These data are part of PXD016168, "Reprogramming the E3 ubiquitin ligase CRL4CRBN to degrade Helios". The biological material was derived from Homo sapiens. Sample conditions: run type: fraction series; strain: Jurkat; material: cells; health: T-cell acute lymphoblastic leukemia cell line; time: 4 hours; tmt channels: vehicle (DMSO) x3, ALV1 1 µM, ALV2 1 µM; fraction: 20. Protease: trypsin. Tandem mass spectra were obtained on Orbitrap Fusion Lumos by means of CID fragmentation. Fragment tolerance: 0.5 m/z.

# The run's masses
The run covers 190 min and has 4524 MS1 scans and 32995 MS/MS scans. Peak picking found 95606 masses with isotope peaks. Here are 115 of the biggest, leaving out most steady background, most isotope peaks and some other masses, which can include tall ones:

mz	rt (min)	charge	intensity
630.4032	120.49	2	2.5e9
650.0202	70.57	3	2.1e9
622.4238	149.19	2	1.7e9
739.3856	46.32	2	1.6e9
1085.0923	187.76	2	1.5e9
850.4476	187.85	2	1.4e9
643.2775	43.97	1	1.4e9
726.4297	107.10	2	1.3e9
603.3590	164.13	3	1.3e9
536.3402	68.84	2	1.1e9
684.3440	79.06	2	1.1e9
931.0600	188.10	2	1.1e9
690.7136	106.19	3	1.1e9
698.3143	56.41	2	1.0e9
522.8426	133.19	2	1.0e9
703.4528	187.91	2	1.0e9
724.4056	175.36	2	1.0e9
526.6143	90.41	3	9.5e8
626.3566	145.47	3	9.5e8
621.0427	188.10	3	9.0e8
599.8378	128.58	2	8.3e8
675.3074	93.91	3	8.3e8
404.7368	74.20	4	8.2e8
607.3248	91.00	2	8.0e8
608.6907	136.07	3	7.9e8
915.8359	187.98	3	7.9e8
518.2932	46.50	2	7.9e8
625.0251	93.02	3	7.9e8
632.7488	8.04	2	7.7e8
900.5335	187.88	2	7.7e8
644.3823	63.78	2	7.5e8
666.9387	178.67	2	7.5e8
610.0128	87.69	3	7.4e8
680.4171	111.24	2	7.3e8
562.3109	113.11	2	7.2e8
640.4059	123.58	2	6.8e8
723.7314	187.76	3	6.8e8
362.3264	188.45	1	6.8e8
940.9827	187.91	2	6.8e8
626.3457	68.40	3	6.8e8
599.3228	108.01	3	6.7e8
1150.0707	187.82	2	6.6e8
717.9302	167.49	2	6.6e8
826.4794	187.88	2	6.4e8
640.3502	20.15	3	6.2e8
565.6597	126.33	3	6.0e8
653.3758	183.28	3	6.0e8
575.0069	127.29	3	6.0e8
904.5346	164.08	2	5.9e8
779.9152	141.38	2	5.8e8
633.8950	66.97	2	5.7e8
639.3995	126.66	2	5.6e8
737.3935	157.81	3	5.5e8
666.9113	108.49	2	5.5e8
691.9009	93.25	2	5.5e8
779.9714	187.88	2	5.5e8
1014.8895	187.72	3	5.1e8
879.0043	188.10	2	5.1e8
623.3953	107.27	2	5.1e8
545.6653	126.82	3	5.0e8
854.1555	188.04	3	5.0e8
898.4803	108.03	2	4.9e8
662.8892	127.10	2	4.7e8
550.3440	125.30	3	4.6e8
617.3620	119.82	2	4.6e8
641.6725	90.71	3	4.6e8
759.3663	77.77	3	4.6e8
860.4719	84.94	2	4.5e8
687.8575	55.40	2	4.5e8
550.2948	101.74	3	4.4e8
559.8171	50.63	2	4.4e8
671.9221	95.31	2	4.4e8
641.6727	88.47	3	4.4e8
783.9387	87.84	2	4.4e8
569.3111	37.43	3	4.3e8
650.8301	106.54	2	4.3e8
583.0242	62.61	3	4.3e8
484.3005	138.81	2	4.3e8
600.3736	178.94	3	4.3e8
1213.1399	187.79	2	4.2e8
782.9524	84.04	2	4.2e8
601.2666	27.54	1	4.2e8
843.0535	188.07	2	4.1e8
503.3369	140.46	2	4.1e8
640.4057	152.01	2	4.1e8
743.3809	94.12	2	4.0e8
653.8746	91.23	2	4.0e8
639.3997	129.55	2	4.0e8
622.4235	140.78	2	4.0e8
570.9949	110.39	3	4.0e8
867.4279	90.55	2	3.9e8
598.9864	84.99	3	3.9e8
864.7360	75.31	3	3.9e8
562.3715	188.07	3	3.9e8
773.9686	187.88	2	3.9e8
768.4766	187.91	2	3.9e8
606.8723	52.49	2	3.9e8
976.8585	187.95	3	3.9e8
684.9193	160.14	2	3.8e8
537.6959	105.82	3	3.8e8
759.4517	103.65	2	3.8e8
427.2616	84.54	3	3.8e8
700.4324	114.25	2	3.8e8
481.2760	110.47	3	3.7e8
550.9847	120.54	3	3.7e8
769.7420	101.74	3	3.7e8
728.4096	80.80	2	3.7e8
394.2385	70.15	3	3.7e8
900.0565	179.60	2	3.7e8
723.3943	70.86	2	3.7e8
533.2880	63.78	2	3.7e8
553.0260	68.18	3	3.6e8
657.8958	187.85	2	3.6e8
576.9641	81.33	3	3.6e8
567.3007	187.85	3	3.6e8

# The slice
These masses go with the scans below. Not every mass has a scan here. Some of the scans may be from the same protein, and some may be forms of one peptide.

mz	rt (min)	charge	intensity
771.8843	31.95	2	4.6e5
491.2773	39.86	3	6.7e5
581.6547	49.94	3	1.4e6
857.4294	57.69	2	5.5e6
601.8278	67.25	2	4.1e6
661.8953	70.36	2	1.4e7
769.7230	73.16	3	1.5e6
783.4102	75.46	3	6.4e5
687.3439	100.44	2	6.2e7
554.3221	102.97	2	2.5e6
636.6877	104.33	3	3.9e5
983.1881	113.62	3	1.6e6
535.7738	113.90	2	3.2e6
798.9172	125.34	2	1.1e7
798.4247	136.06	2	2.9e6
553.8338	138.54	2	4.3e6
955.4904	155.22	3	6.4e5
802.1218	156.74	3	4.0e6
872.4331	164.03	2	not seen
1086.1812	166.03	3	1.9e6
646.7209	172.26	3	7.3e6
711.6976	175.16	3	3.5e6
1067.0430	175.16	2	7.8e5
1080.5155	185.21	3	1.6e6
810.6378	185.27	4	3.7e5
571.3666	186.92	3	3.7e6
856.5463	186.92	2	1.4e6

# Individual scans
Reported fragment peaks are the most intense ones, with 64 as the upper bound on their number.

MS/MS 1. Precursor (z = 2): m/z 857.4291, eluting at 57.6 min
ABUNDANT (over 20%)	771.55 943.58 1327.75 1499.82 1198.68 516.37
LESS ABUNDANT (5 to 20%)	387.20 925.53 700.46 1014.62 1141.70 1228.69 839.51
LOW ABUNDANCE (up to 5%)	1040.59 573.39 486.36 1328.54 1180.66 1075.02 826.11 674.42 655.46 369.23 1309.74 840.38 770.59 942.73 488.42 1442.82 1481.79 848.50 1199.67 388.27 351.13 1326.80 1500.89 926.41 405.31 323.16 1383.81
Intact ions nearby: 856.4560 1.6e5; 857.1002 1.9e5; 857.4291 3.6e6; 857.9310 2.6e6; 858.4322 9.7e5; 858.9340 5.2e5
Peak identities:
| m/z | ion |
|---|---|
| 369.23 | y4-H2O |
| 387.20 | y4 |
| 486.36 | y5 |
| 488.42 | a3 |
| 516.37 | b3 |
| 573.39 | y6 |
| 674.42 | y7 |
| 700.46 | b5 |
| 771.55 | b6 |
| 925.53 | b8 or y10-H2O |
| 943.58 | y10 |
| 1014.62 | y11 |
| 1040.59 | b9 |
| 1141.70 | b10 |
| 1180.66 | y13-H2O |
| 1198.68 | y13 |
| 1199.67 | y13 M+1 |
| 1228.69 | b11 |
| 1327.75 | b12 |
| 1442.82 | b13 |
| 1481.79 | b14-H2O |
| 1499.82 | b14 |
| 1500.89 | b14 M+1 |
Possible sequences:
1. (tmt)-TGQPSAPGDTSVN(deam)GPV, 0.98
Source protein: Serine/threonine-protein phosphatase 6 regulatory subunit 3 (PPP6R3, Q5H9R7)

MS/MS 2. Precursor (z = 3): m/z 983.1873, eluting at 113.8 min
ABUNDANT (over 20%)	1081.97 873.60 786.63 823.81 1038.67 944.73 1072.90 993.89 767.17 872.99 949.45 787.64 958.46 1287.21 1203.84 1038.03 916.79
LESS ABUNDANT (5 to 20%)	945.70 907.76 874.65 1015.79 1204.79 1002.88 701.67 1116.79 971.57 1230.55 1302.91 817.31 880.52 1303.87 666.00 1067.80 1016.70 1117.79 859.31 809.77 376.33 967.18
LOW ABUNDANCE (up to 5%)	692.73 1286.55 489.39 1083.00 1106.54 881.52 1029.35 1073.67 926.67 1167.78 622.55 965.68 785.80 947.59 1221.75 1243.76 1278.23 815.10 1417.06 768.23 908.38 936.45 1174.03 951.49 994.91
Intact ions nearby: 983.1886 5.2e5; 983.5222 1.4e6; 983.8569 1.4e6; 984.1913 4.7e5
Peak identities:
| m/z | ion |
|---|---|
| 489.39 | y2 |
| 622.55 | b10++ |
| 666.00 | b11++ |
| 701.67 | b12++ |
| 767.17 | b13++ |
| 786.63 | y5 |
| 787.64 | y5 M+1 |
| 809.77 | y14++ |
| 823.81 | b14++ |
| 872.99 | b15++ |
| 873.60 | y6 |
| 874.65 | y6 M+1 |
| 880.52 | b7 |
| 881.52 | b7 M+1 |
| 907.76 | b16-H2O++ |
| 916.79 | b16++ |
| 926.67 | y7-H2O |
| 944.73 | y7 |
| 945.70 | y7 M+1 |
| 967.18 | b17++ |
| 1002.88 | b18++ |
| 1015.79 | y8 |
| 1016.70 | y8 M+1 |
| 1038.03 | b19++ |
| 1072.90 | b20-H2O++ |
| 1081.97 | b20++ |
| 1106.54 | b9 |
| 1116.79 | y9 |
| 1117.79 | y9 M+1 |
| 1203.84 | y10 |
| 1204.79 | y10 M+1 |
| 1230.55 | b23++ |
| 1243.76 | b10 |
| 1302.91 | y11 |
| 1303.87 | y11 M+1 |
Possible sequences:
1. (tmt)-SSSSSSQPEHSAMLVSTAASPSLIK(tmt), 0.99
Source protein: Lamina-associated polypeptide 2, isoform alpha (TMPO, P42166)

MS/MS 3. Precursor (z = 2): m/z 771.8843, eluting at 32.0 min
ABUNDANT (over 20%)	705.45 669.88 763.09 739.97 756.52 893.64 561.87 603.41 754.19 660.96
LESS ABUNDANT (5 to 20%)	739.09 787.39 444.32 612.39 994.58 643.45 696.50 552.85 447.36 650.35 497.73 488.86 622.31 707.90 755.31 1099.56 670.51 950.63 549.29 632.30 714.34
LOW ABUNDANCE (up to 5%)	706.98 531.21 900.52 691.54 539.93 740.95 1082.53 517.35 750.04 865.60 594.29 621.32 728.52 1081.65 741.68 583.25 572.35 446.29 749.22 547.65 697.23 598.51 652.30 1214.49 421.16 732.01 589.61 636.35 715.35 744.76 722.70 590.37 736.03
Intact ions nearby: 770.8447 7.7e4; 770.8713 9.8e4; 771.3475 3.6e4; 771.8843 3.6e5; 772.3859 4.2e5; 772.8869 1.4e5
Peak identities:
| m/z | ion |
|---|---|
| 421.16 | y4 |
| 444.32 | b2 |
| 447.36 | b6++ |
| 531.21 | y5-H2O |
| 549.29 | y5 |
| 561.87 | b8++ |
| 572.35 | b3 |
| 612.39 | b9++ |
| 632.30 | y6-H2O |
| 643.45 | b4 |
| 650.35 | y6 |
| 669.88 | b10++ |
| 705.45 | b11++ |
| 728.52 | a5 |
| 756.52 | b5 |
| 763.09 | prec-H2O++ |
| 787.39 | y7 |
| 865.60 | a6 |
| 893.64 | b6 |
| 900.52 | y8 |
| 994.58 | b7 |
| 1081.65 | y10-H2O |
| 1082.53 | y10-NH3 |
| 1099.56 | y10 |
Possible sequences:
1. (tmt)-VDQALHTQTDAD, 0.99
Source protein: Thimet oligopeptidase (THOP1, P52888)

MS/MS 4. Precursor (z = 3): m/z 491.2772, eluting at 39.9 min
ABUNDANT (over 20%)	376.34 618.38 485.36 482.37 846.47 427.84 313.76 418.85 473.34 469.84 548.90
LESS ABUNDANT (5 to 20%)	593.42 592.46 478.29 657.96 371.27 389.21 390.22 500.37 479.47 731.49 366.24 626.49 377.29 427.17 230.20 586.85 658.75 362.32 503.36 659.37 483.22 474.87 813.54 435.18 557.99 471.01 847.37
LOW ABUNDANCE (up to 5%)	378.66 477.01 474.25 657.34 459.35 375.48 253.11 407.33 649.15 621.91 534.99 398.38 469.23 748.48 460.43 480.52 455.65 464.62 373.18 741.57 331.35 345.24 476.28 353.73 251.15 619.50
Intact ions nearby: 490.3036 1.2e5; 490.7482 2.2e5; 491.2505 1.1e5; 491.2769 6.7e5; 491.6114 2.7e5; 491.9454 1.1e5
Peak identities:
| m/z | ion |
|---|---|
| 313.76 | y3++ |
| 366.24 | b5++ |
| 371.27 | y4++ |
| 376.34 | y1 |
| 377.29 | y1 M+1 |
| 418.85 | y5-H2O++ |
| 427.84 | y5++ |
| 503.36 | b3 |
| 548.90 | b8++ |
| 593.42 | y8++ |
| 618.38 | b4 |
| 619.50 | b4 M+1 |
| 626.49 | y3 |
| 731.49 | b5 |
| 741.57 | y4 |
| 846.47 | b6 |
| 847.37 | b6 M+1 |
Possible sequences:
1. (tmt)-GSEDIDHLK(tmt), 0.99
Source protein: Structural maintenance of chromosomes protein 1B (SMC1B, Q8NDV3)

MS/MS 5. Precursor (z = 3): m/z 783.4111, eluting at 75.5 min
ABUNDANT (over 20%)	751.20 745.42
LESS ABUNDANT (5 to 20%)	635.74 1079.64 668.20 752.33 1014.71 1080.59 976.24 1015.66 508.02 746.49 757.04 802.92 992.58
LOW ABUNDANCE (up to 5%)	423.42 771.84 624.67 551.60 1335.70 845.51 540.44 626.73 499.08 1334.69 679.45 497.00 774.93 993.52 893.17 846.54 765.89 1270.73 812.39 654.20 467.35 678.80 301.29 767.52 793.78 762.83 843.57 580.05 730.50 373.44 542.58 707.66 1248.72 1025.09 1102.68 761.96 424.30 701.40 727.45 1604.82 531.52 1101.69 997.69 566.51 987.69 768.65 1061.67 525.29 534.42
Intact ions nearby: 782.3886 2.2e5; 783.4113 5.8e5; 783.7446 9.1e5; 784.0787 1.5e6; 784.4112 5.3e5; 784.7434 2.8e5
Peak identities:
| m/z | ion |
|---|---|
| 508.02 | y8++ |
| 540.44 | b9++ |
| 551.60 | y9++ |
| 624.67 | b11++ |
| 635.74 | y11++ |
| 668.20 | b12++ |
| 745.42 | y5 |
| 845.51 | b7 |
| 992.58 | b8 |
| 993.52 | b8 M+1 |
| 1014.71 | y8 |
| 1079.64 | b9 |
| 1080.59 | b9 M+1 |
| 1334.69 | b12 |
Possible sequences:
1. (tmt)-SPDASSAFSPASPATPNGTK(tmt), 0.90
Source protein: mRNA export factor GLE1 (GLE1, Q53GS7)

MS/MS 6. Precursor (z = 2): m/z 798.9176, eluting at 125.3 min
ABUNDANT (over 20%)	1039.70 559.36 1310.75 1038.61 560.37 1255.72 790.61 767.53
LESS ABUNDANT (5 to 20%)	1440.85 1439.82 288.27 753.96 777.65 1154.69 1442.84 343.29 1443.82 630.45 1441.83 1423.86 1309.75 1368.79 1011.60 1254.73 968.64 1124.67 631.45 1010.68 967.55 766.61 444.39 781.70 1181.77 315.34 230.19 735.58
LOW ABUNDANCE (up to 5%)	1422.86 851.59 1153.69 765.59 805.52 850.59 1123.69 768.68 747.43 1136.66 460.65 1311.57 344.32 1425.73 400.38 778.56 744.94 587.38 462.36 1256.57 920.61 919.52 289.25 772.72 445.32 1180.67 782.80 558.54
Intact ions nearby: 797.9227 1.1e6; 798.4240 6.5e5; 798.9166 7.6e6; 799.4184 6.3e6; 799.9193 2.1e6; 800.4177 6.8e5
Peak identities:
| m/z | ion |
|---|---|
| 288.27 | y2 |
| 315.34 | a1 |
| 343.29 | b1 |
| 400.38 | y3-NH3 |
| 444.39 | b2 |
| 445.32 | b2 M+1 |
| 559.36 | b3 |
| 587.38 | y5 |
| 630.45 | b4 |
| 747.43 | y6 |
| 765.59 | a5 |
| 850.59 | b6 |
| 967.55 | y8 |
| 1010.68 | b7 |
| 1038.61 | y9 |
| 1123.69 | b8 |
| 1136.66 | y10-NH3 |
| 1153.69 | y10 |
| 1180.67 | b9 |
| 1254.73 | y11 |
| 1309.75 | b10 |
| 1422.86 | b11 |
Possible sequences:
1. (tmt)-LTDAYGC(cam)LGELR, 0.99
Source protein: Synaptojanin-2 (SYNJ2, O15056)

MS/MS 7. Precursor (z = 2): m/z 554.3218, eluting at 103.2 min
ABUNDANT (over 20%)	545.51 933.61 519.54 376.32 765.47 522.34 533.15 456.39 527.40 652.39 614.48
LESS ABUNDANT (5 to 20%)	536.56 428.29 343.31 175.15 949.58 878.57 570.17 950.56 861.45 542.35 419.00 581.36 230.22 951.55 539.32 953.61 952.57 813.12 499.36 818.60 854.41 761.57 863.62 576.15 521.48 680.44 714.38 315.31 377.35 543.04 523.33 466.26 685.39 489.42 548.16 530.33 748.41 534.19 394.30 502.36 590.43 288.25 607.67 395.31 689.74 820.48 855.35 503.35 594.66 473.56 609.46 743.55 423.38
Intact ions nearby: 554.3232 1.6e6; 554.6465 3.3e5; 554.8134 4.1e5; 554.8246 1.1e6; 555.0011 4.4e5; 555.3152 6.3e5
Peak identities:
| m/z | ion |
|---|---|
| 175.15 | y1 |
| 315.31 | a1 |
| 343.31 | b1 |
| 456.39 | b2 |
| 499.36 | a3 |
| 527.40 | b3 |
| 545.51 | prec-H2O++ |
| 581.36 | y5 |
| 614.48 | b4 |
| 652.39 | y6 |
| 743.55 | b5-H2O |
| 748.41 | y7-NH3 |
| 761.57 | b5 |
| 765.47 | y7 |
| 818.60 | b6 |
| 933.61 | b7 |
Possible sequences:
1. (tmt)-LLASFGDR, 0.99
Source protein: JmjC domain-containing protein 8 (JMJD8, Q96S16)

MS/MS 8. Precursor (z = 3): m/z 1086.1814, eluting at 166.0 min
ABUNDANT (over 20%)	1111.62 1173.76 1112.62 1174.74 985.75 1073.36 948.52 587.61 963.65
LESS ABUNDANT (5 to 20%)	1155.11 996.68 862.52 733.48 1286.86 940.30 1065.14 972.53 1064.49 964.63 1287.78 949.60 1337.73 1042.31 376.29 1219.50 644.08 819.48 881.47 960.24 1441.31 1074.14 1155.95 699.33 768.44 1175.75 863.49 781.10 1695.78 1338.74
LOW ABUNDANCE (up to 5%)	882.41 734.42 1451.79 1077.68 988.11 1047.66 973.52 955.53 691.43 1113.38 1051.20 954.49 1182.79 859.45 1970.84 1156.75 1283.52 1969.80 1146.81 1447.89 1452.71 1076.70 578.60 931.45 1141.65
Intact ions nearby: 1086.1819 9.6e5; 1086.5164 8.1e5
Peak identities:
| m/z | ion |
|---|---|
| 376.29 | y1 |
| 587.61 | y8++ |
| 644.08 | y9++ |
| 691.43 | b4 |
| 733.48 | y4 |
| 734.42 | y4 M+1 |
| 781.10 | y11++ |
| 819.48 | b5 |
| 862.52 | y5 |
| 863.49 | y5 M+1 |
| 931.45 | b6-NH3 |
| 948.52 | b6 |
| 949.60 | b6 M+1 |
| 960.24 | y14++ |
| 963.65 | y6 |
| 964.63 | y6 M+1 |
| 985.75 | b14++ |
| 1064.49 | y16-H2O++ or y16-NH3++ |
| 1073.36 | y16++ |
| 1076.70 | y7 |
| 1111.62 | b7 |
| 1112.62 | b7 M+1 |
| 1173.76 | y8 |
| 1174.74 | y8 M+1 |
| 1286.86 | y9 |
| 1287.78 | y9 M+1 |
| 1337.73 | b9 |
| 1338.74 | b9 M+1 |
| 1451.79 | b10 |
| 1452.71 | b10 M+1 |
| 1695.78 | b12 |
| 1969.80 | b14 |
| 1970.84 | b14 M+1 |
Possible sequences:
1. (tmt)-AM(ox)GWQEYPENDENC(cam)LPLTEDELK(tmt) with an M+1 precursor, 0.75
2. (tmt)-AM(ox)GWQEYPENDEN(deam)C(cam)LPLTEDELK(tmt), 0.10
3. (tmt)-AM(ox)GWQEYPEN(deam)DENC(cam)LPLTEDELK(tmt), 0.10
The 1 Da shift has two readings: isotope or deamidation.
Source protein: Vasculin-like protein 1 (GPBP1L1, Q9HC44)

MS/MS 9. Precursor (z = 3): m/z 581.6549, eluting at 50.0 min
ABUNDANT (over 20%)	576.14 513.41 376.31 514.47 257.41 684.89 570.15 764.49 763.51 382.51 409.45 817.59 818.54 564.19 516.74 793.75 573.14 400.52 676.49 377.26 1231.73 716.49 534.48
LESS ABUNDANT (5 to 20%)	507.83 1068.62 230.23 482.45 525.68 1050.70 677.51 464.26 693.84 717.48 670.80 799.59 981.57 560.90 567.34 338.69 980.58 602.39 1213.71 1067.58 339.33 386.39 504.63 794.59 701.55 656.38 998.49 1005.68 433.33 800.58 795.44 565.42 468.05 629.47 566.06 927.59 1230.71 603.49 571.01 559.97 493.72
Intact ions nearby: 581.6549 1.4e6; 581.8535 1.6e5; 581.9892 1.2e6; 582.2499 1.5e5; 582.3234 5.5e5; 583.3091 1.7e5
Peak identities:
| m/z | ion |
|---|---|
| 257.41 | y2++ |
| 376.31 | y1 |
| 377.26 | y1 M+1 |
| 382.51 | y4++ |
| 400.52 | b6-H2O++ |
| 409.45 | b6++ |
| 513.41 | y2 |
| 534.48 | b8++ |
| 602.39 | b4 |
| 676.49 | y3 |
| 716.49 | b5 |
| 763.51 | y4 |
| 817.59 | b6 |
| 980.58 | b7 |
| 1067.58 | b8 |
| 1230.71 | b9 |
Possible sequences:
1. (tmt)-LSTANTYSYHK(tmt), 0.99
Source protein: JmjC domain-containing protein 8 (JMJD8, Q96S16)

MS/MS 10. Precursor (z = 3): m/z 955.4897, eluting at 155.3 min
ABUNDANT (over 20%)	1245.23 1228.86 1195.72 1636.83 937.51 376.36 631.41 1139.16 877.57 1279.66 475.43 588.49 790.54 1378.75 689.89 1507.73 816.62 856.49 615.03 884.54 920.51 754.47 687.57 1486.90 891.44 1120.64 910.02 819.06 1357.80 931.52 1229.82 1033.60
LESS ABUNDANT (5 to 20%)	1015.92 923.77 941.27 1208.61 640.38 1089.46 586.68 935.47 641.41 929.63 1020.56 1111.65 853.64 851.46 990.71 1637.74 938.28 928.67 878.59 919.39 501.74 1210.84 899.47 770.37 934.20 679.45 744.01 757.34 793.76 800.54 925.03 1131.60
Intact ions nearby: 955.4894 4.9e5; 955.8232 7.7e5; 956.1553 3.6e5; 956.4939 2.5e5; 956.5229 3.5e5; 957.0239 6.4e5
Peak identities:
| m/z | ion |
|---|---|
| 376.36 | y1 |
| 475.43 | y2 |
| 588.49 | y3 |
| 615.03 | y9++ |
| 679.45 | y10++ |
| 687.57 | y4 |
| 689.89 | b11++ |
| 744.01 | y11++ |
| 754.47 | b12++ |
| 793.76 | y12++ |
| 816.62 | y5 |
| 819.06 | b13++ |
| 891.44 | a6 |
| 919.39 | b6 |
| 925.03 | b15++ |
| 929.63 | y6 |
| 1020.56 | b7 |
| 1089.46 | b18++ or b8-H2O |
| 1139.16 | b19++ |
| 1195.72 | b20++ |
| 1208.61 | b9 |
| 1210.84 | y9-H2O |
| 1228.86 | y9 |
| 1229.82 | y9 M+1 |
| 1279.66 | b10 |
| 1357.80 | y10 |
| 1378.75 | b11 |
| 1486.90 | y11 |
| 1507.73 | b12 |
| 1636.83 | b13 |
| 1637.74 | b13 M+1 |
Possible sequences:
1. (tmt)-M(ox)EPNDSTSTAVEEPDSLEVLVK(tmt), 0.99
Source protein: Large proline-rich protein BAG6 (BAG6, P46379)

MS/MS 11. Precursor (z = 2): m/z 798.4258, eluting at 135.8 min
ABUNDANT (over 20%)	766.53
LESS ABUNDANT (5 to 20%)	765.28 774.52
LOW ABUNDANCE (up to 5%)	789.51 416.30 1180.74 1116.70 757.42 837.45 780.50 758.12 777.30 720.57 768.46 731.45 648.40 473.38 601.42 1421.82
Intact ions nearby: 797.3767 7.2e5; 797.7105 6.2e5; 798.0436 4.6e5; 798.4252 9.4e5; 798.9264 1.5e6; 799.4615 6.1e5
Peak identities:
| m/z | ion |
|---|---|
| 416.30 | b2 |
| 601.42 | b4 |
| 731.45 | b5-NH3 |
| 789.51 | prec-H2O++ |
| 1180.74 | y10 |
| 1421.82 | b11 |
Possible sequences:
1. (tmt)-ADNAFM(ox)LLTQAR, 0.90
Source protein: BTB/POZ domain-containing protein 1 (BTBD1, Q9H0C5) (or a close relative)

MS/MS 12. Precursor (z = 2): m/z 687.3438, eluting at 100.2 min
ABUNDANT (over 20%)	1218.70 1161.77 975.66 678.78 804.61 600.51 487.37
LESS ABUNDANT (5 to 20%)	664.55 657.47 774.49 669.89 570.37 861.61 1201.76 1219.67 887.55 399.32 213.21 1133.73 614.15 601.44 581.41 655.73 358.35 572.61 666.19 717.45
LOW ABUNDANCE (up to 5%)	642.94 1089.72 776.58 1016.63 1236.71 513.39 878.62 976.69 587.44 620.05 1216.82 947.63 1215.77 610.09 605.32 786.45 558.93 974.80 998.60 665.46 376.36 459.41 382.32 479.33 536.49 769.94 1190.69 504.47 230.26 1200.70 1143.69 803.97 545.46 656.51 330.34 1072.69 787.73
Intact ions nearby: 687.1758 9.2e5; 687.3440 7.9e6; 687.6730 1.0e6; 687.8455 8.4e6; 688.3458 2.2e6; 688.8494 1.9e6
Peak identities:
| m/z | ion |
|---|---|
| 213.21 | y2 |
| 330.34 | a1 |
| 358.35 | b1 |
| 382.32 | y3-NH3 |
| 399.32 | y3 |
| 459.41 | a2 |
| 487.37 | b2 |
| 513.39 | y4 |
| 570.37 | y5 |
| 572.61 | a3 |
| 600.51 | b3 |
| 601.44 | b3 M+1 |
| 657.47 | b4 |
| 678.78 | prec-H2O++ |
| 717.45 | y6 |
| 774.49 | y7 |
| 776.58 | a5 |
| 804.61 | b5 |
| 861.61 | b6 |
| 887.55 | y8 |
| 947.63 | a7 |
| 975.66 | b7 |
| 976.69 | b7 M+1 |
| 998.60 | y9-H2O |
| 1016.63 | y9 |
| 1133.73 | a8 |
| 1143.69 | b8-H2O |
| 1161.77 | b8 |
| 1200.70 | b9-H2O |
| 1201.76 | b9-NH3 |
| 1218.70 | b9 |
| 1219.67 | b9 M+1 |
Possible sequences:
1. (tmt)-QEIGFGNWGH, 0.99
Source protein: Mid1-interacting protein 1 (MID1IP1, Q9NPA3)

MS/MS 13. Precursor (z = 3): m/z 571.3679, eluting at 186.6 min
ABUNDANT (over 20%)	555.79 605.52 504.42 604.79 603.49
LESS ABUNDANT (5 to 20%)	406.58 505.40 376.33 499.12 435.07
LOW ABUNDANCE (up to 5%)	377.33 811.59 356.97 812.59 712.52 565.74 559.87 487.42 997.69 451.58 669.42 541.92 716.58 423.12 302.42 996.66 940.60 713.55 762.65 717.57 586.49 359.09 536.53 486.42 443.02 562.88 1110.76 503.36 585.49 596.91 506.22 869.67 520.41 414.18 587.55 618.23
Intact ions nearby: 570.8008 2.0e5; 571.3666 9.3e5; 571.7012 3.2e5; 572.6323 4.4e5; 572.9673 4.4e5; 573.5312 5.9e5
Peak identities:
| m/z | ion |
|---|---|
| 302.42 | y3++ |
| 376.33 | y1 |
| 377.33 | y1 M+1 |
| 406.58 | b6++ |
| 435.07 | b7++ |
| 451.58 | y6++ |
| 487.42 | y2-NH3 |
| 499.12 | b8++ |
| 504.42 | y2 |
| 505.40 | y2 M+1 |
| 555.79 | b9++ |
| 603.49 | y3 |
| 604.79 | b10++ |
| 712.52 | b5 |
| 713.55 | b5 M+1 |
| 716.58 | y4 |
| 811.59 | b6 |
| 996.66 | b8 |
Possible sequences:
1. (tmt)-AVLQAVGQLVQK(tmt), 0.99
Source protein: BLOC-2 complex member HPS6 (HPS6, Q86YV9)

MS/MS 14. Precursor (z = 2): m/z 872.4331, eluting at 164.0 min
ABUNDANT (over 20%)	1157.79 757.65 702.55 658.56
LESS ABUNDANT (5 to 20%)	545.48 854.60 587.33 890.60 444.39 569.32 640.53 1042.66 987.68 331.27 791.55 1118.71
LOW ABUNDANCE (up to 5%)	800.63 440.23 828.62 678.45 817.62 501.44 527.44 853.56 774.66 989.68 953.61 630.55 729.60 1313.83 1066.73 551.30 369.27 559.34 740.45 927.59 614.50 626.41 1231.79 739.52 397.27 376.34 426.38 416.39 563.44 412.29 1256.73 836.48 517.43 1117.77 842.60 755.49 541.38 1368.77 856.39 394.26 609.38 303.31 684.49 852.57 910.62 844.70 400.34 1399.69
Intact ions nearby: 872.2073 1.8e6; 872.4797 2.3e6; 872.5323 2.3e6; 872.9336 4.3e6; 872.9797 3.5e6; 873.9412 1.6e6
Peak identities: no assignments
Possible sequences: not identified

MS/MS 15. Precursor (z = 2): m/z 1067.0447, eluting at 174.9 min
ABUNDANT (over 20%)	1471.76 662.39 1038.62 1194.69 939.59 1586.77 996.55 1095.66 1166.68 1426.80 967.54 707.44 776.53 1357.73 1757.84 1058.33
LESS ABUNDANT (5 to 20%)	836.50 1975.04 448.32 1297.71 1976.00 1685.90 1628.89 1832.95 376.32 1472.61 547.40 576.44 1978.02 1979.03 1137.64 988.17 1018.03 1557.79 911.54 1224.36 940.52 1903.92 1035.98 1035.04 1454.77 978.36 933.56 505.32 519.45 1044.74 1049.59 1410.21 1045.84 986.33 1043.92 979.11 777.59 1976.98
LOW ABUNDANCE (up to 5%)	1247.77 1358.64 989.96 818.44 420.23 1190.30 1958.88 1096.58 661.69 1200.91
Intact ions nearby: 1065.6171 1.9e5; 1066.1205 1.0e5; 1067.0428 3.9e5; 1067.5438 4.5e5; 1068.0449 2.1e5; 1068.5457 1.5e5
Peak identities:
| m/z | ion |
|---|---|
| 376.32 | y1 |
| 420.23 | a2 |
| 448.32 | b2 |
| 505.32 | y2 |
| 519.45 | a3 |
| 547.40 | b3 |
| 576.44 | y3 |
| 662.39 | b4 |
| 707.44 | y4 |
| 776.53 | b5 |
| 777.59 | b5 M+1 |
| 818.44 | y5-H2O |
| 836.50 | y5 |
| 911.54 | a6 |
| 939.59 | b6 |
| 940.52 | b6 M+1 |
| 967.54 | y6 |
| 996.55 | b7 |
| 1038.62 | y7 |
| 1058.33 | prec-H2O++ |
| 1095.66 | b8 |
| 1096.58 | b8 M+1 |
| 1137.64 | y8 |
| 1166.68 | b9 |
| 1194.69 | y9 |
| 1297.71 | b10 |
| 1357.73 | y10 |
| 1358.64 | y10 M+1 |
| 1426.80 | b11 |
| 1454.77 | y11-NH3 |
| 1471.76 | y11 |
| 1472.61 | y11 M+1 |
| 1557.79 | b12 |
| 1586.77 | y12 |
| 1628.89 | b13 |
| 1685.90 | y13 |
| 1757.84 | b14 |
| 1832.95 | y14 |
Possible sequences:
1. (tmt)-AFVDNYGVAMEMAEK(tmt), 0.99
Source protein: Breakpoint cluster region protein (BCR, P11274)

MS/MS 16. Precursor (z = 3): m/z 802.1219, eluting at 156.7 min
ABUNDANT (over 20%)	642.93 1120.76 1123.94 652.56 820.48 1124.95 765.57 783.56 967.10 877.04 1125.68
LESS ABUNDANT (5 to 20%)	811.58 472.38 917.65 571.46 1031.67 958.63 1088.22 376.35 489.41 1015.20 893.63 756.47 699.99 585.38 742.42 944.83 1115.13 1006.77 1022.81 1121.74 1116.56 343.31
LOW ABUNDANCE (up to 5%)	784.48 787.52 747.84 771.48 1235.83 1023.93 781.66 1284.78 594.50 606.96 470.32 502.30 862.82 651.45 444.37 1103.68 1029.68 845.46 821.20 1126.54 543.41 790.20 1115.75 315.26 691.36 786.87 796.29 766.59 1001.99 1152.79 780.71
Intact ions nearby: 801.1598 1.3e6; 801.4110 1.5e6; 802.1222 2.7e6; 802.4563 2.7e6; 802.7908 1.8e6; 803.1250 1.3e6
Peak identities:
| m/z | ion |
|---|---|
| 315.26 | a1 |
| 343.31 | b1 |
| 376.35 | y1 |
| 444.37 | a2 |
| 470.32 | b6++ |
| 472.38 | b2 |
| 489.41 | y2 |
| 543.41 | a3 |
| 571.46 | b3 |
| 585.38 | b8++ |
| 642.93 | b9++ |
| 652.56 | y3 |
| 699.99 | b10++ |
| 756.47 | b11++ |
| 765.57 | y4 |
| 766.59 | y4 M+1 |
| 783.56 | b5 |
| 784.48 | b5 M+1 |
| 811.58 | y11++ or b12-H2O++ |
| 820.48 | b12++ |
| 877.04 | b13++ |
| 893.63 | y5 |
| 917.65 | y13++ |
| 967.10 | y14++ |
| 1006.77 | y6 |
| 1015.20 | b15++ |
| 1031.67 | y15++ |
| 1103.68 | y7-NH3 |
| 1120.76 | y7 |
| 1121.74 | y7 M+1 |
| 1235.83 | y8 |
| 1284.78 | b9 |
Possible sequences:
1. (tmt)-LEVPDRTEDNLQIYLK(tmt), 0.99
Source protein: Transcription factor E2F2 (E2F2, Q14209)

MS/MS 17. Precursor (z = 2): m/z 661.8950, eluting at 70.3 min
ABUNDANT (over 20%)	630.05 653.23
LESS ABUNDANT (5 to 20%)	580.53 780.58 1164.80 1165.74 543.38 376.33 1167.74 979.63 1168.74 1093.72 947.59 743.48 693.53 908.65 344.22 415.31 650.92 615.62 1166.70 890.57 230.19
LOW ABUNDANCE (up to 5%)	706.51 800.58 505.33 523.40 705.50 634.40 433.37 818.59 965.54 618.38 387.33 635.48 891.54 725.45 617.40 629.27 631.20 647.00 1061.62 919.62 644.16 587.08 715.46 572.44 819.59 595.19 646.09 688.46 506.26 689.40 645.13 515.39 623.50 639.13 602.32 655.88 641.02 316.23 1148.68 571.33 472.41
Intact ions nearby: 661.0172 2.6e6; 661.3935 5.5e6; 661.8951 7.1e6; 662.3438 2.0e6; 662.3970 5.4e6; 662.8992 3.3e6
Peak identities:
| m/z | ion |
|---|---|
| 344.22 | b1 |
| 376.33 | y1 |
| 387.33 | a2 |
| 415.31 | b2 |
| 505.33 | y2-H2O |
| 515.39 | a3 |
| 523.40 | y2 |
| 543.38 | b3 |
| 580.53 | y3 |
| 653.23 | prec-H2O++ |
| 693.53 | y4 |
| 715.46 | a5 |
| 725.45 | b5-H2O |
| 743.48 | b5 |
| 780.58 | y5 |
| 800.58 | b6 |
| 890.57 | y6-H2O |
| 908.65 | y6 |
| 919.62 | a7 |
| 947.59 | b7 |
| 979.63 | y7 |
Possible sequences:
1. (tmt)-NAQSLGFK(tmt), 0.99
Source protein: Protein diaphanous homolog 2 (DIAPH2, O60879)

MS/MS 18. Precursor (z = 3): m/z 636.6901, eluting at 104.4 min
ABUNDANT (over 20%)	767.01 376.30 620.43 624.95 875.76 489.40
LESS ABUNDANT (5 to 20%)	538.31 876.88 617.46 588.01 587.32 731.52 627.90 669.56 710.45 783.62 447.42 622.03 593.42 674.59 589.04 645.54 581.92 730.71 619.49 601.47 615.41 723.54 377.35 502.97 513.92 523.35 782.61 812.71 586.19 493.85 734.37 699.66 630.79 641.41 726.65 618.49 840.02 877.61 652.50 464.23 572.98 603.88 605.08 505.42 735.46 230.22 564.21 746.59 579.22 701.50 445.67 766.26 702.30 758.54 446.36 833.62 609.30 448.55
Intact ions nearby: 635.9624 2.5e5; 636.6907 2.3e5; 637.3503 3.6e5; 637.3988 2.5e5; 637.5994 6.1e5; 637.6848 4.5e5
Peak identities:
| m/z | ion |
|---|---|
| 376.30 | y1 |
| 377.35 | y1 M+1 |
| 489.40 | y2 |
| 493.85 | b7-H2O++ |
| 502.97 | b7++ |
| 538.31 | b8++ |
| 581.92 | b9++ or y8-H2O++ |
| 617.46 | y3 |
| 618.49 | y3 M+1 |
| 641.41 | b4 |
| 710.45 | b11++ or b5-H2O |
| 726.65 | y11++ |
| 746.59 | y4 |
| 767.01 | b12++ |
| 833.62 | y5 |
Possible sequences:
1. (tmt)-VQALSEM(ox)ASEQLK(tmt), 0.99
Source protein: mRNA export factor GLE1 (GLE1, Q53GS7)

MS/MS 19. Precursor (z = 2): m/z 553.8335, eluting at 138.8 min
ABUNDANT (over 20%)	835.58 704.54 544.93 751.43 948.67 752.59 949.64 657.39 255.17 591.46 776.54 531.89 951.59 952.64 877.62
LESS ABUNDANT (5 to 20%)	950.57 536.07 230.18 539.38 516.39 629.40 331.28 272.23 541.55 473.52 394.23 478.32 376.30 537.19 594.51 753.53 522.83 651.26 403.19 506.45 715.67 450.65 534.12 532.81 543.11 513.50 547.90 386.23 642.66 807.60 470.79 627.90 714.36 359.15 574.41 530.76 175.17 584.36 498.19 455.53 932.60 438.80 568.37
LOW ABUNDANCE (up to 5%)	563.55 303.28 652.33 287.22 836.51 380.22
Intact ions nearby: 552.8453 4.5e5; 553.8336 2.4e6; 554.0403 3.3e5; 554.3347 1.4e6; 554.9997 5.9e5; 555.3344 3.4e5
Peak identities:
| m/z | ion |
|---|---|
| 175.17 | y1 |
| 255.17 | y2-NH3 |
| 272.23 | y2 |
| 303.28 | a1 |
| 331.28 | b1 |
| 386.23 | y3-NH3 |
| 403.19 | y3 |
| 478.32 | b2 |
| 516.39 | y4 |
| 544.93 | prec-H2O++ |
| 563.55 | a3 |
| 574.41 | b3-NH3 |
| 591.46 | b3 |
| 629.40 | y5 |
| 704.54 | b4 |
| 776.54 | y6 |
| 807.60 | a5 |
| 835.58 | b5 |
| 836.51 | b5 M+1 |
| 932.60 | b6 |
Possible sequences:
1. (tmt)-TFLLMPR, 0.99
Source protein: Equilibrative nucleobase transporter 1 (SLC43A3, Q8NBI5)

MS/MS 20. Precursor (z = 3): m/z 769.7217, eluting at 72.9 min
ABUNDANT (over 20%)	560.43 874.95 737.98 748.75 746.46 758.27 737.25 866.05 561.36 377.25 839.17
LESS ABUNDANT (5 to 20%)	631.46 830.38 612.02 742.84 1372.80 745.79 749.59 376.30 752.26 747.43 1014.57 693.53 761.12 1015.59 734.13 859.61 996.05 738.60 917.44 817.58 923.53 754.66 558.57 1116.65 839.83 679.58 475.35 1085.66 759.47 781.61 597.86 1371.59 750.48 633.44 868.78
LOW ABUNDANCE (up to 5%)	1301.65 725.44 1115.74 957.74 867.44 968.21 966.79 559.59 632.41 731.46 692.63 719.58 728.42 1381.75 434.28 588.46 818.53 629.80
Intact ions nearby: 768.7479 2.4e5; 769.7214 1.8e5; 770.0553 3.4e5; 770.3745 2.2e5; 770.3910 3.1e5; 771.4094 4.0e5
Peak identities:
| m/z | ion |
|---|---|
| 376.30 | y1 |
| 377.25 | b1 |
| 558.57 | b8++ |
| 560.43 | y3 |
| 561.36 | y3 M+1 |
| 631.46 | y4 |
| 632.41 | y4 M+1 |
| 728.42 | y5-H2O |
| 745.79 | b11++ |
| 746.46 | y5 |
| 747.43 | y5 M+1 |
| 781.61 | b12++ |
| 817.58 | y6 |
| 818.53 | y6 M+1 |
| 839.17 | b13++ |
| 867.44 | b6 |
| 917.44 | y15++ |
| 1014.57 | b7 |
| 1115.74 | b8 |
Possible sequences:
1. (tmt)-M(ox)PPPQAFTC(cam)NTADAPSK(tmt), 0.99
Source protein: Mitochondrial Rho GTPase 1 (RHOT1, Q8IXI2)

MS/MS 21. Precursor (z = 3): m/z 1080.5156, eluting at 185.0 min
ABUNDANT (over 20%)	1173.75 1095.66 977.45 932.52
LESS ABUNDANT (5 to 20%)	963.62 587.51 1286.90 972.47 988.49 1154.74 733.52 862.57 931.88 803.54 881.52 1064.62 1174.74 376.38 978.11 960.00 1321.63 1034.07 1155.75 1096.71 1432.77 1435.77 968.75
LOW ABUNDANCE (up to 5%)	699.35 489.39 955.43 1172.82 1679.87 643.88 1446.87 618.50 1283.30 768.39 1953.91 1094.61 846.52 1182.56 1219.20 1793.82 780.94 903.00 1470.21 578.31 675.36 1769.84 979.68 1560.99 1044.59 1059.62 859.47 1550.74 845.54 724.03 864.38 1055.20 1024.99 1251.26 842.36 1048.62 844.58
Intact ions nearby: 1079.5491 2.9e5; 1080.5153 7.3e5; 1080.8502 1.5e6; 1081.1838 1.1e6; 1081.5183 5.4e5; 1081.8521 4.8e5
Peak identities:
| m/z | ion |
|---|---|
| 376.38 | y1 |
| 587.51 | y8++ |
| 618.50 | y3 |
| 675.36 | b4 |
| 724.03 | y10++ |
| 733.52 | y4 |
| 780.94 | y11++ |
| 803.54 | b5 |
| 844.58 | y5-H2O |
| 862.57 | y5 |
| 903.00 | y13++ |
| 932.52 | b6 |
| 960.00 | y14++ |
| 963.62 | y6 |
| 977.45 | b14++ |
| 1034.07 | b15++ |
| 1059.62 | y7-NH3 |
| 1095.66 | b7 |
| 1096.71 | b7 M+1 |
| 1154.74 | y17++ |
| 1173.75 | y8 |
| 1219.20 | y18++ |
| 1283.30 | y19++ |
| 1286.90 | y9 |
| 1321.63 | b9 |
| 1432.77 | b22++ |
| 1435.77 | b10 |
| 1446.87 | y10 |
| 1470.21 | y22++ |
| 1550.74 | b11 |
| 1560.99 | y11 |
| 1679.87 | b12 |
| 1793.82 | b13 |
| 1953.91 | b14 |
Possible sequences:
1. (tmt)-AMGWQEYPENDENC(cam)LPLTEDELK(tmt), 0.99
Source protein: Vasculin-like protein 1 (GPBP1L1, Q9HC44)

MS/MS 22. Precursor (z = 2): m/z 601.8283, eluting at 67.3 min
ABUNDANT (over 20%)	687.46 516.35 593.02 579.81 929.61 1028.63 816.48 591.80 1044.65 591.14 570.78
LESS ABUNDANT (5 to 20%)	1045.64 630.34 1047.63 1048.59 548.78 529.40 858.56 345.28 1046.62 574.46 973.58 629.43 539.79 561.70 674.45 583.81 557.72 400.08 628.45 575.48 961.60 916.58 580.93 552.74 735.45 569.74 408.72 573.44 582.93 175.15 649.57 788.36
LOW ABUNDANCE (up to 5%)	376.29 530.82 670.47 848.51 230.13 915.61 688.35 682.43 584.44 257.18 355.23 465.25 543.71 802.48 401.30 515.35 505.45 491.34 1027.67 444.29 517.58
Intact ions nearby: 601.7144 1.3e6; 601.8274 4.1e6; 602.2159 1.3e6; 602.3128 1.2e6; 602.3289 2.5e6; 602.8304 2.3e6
Peak identities:
| m/z | ion |
|---|---|
| 175.15 | y1 |
| 257.18 | y2-NH3 |
| 401.30 | b2 |
| 516.35 | b3 |
| 573.44 | y4 |
| 593.02 | prec-H2O++ |
| 630.34 | b4 |
| 670.47 | y5-NH3 |
| 687.46 | y5 |
| 688.35 | y5 M+1 |
| 802.48 | y6 |
| 816.48 | b5 |
| 916.58 | y7 |
| 929.61 | b6 |
| 1028.63 | b7 |
Possible sequences:
1. (tmt)-GNDNWLVR, 0.99
Source protein: Phosphatidylinositol 4-kinase type 2-beta (PI4K2B, Q8TCG2)

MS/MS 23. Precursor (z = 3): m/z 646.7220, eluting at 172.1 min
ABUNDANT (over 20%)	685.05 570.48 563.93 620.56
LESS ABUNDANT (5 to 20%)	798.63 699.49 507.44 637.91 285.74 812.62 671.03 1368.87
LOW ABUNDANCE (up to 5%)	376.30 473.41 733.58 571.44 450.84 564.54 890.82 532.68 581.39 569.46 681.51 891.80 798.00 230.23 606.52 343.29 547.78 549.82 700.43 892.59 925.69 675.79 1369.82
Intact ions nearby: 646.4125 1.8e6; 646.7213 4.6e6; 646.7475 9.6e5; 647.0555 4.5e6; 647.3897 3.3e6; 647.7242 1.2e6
Peak identities:
| m/z | ion |
|---|---|
| 285.74 | y3++ |
| 343.29 | b1 |
| 376.30 | y1 |
| 450.84 | b6++ |
| 473.41 | y2 |
| 507.44 | b7++ |
| 532.68 | y12+++ |
| 563.93 | b8++ |
| 570.48 | y3 |
| 571.44 | y3 M+1 |
| 620.56 | b9++ |
| 685.05 | b10++ |
| 699.49 | y4 |
| 700.43 | y4 M+1 |
| 733.58 | b11++ |
| 798.63 | y12++ |
| 812.62 | y5 |
| 925.69 | y6 |
| 1368.87 | b10 |
| 1369.82 | b10 M+1 |
Possible sequences:
1. (tmt)-LGSFHELLLEPPK(tmt), 0.99
Source protein: Serine/threonine-protein phosphatase 6 regulatory subunit 3 (PPP6R3, Q5H9R7)

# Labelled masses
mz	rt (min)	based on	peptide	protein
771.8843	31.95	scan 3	(tmt)-VDQALHTQTDAD	THOP1
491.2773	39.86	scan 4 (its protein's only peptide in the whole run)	(tmt)-GSEDIDHLK(tmt)	SMC1B (rests on one peptide)
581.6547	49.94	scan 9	(tmt)-LSTANTYSYHK(tmt)	JMJD8
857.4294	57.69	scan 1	(tmt)-TGQPSAPGDTSVN(deam)GPV	PPP6R3
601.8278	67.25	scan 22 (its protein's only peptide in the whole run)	(tmt)-GNDNWLVR	PI4K2B (rests on one peptide)
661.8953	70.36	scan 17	(tmt)-NAQSLGFK(tmt)	DIAPH2
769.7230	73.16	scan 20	(tmt)-M(ox)PPPQAFTC(cam)NTADAPSK(tmt)	RHOT1
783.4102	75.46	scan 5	(tmt)-SPDASSAFSPASPATPNGTK(tmt)	GLE1
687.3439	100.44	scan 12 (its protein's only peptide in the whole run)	(tmt)-QEIGFGNWGH	MID1IP1 (rests on one peptide)
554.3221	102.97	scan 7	(tmt)-LLASFGDR	JMJD8
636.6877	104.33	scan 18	(tmt)-VQALSEM(ox)ASEQLK(tmt)	GLE1
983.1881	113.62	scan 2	(tmt)-SSSSSSQPEHSAMLVSTAASPSLIK(tmt)	TMPO
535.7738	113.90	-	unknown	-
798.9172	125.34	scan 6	(tmt)-LTDAYGC(cam)LGELR	SYNJ2
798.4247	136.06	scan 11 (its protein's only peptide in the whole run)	(tmt)-ADNAFM(ox)LLTQAR	BTBD1 (or a close relative) (rests on one peptide)
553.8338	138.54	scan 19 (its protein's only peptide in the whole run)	(tmt)-TFLLMPR	SLC43A3 (rests on one peptide)
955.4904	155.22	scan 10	(tmt)-M(ox)EPNDSTSTAVEEPDSLEVLVK(tmt)	BAG6
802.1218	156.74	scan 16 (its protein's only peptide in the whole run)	(tmt)-LEVPDRTEDNLQIYLK(tmt)	E2F2 (rests on one peptide)
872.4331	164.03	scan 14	unknown	-
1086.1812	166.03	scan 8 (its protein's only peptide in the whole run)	(tmt)-AM(ox)GWQEYPENDENC(cam)LPLTEDELK(tmt) with an M+1 precursor (uncertain)	GPBP1L1 (rests on one peptide)
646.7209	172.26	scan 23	(tmt)-LGSFHELLLEPPK(tmt)	PPP6R3
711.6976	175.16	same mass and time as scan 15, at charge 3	(tmt)-AFVDNYGVAMEMAEK(tmt)	BCR
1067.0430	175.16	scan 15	(tmt)-AFVDNYGVAMEMAEK(tmt)	BCR
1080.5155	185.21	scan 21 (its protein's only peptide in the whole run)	(tmt)-AMGWQEYPENDENC(cam)LPLTEDELK(tmt)	GPBP1L1 (rests on one peptide)
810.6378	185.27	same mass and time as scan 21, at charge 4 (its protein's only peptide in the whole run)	(tmt)-AMGWQEYPENDENC(cam)LPLTEDELK(tmt)	GPBP1L1 (rests on one peptide)
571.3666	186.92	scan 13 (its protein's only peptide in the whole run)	(tmt)-AVLQAVGQLVQK(tmt)	HPS6 (rests on one peptide)
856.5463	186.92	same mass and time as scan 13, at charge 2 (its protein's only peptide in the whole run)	(tmt)-AVLQAVGQLVQK(tmt)	HPS6 (rests on one peptide)

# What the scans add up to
- Scans 1 and 23: 2 peptides of Serine/threonine-protein phosphatase 6 regulatory subunit 3 (PPP6R3, Q5H9R7). These scans cover residues 313-325 and 858-873 of its 873 residues.
- Scans 5 and 18: 2 peptides of mRNA export factor GLE1 (GLE1, Q53GS7). These scans cover residues 88-107 and 158-170 of its 698 residues.
- Scans 7 and 9: 2 peptides of JmjC domain-containing protein 8 (JMJD8, Q96S16). These scans cover residues 86-93 and 97-107 of its 264 residues.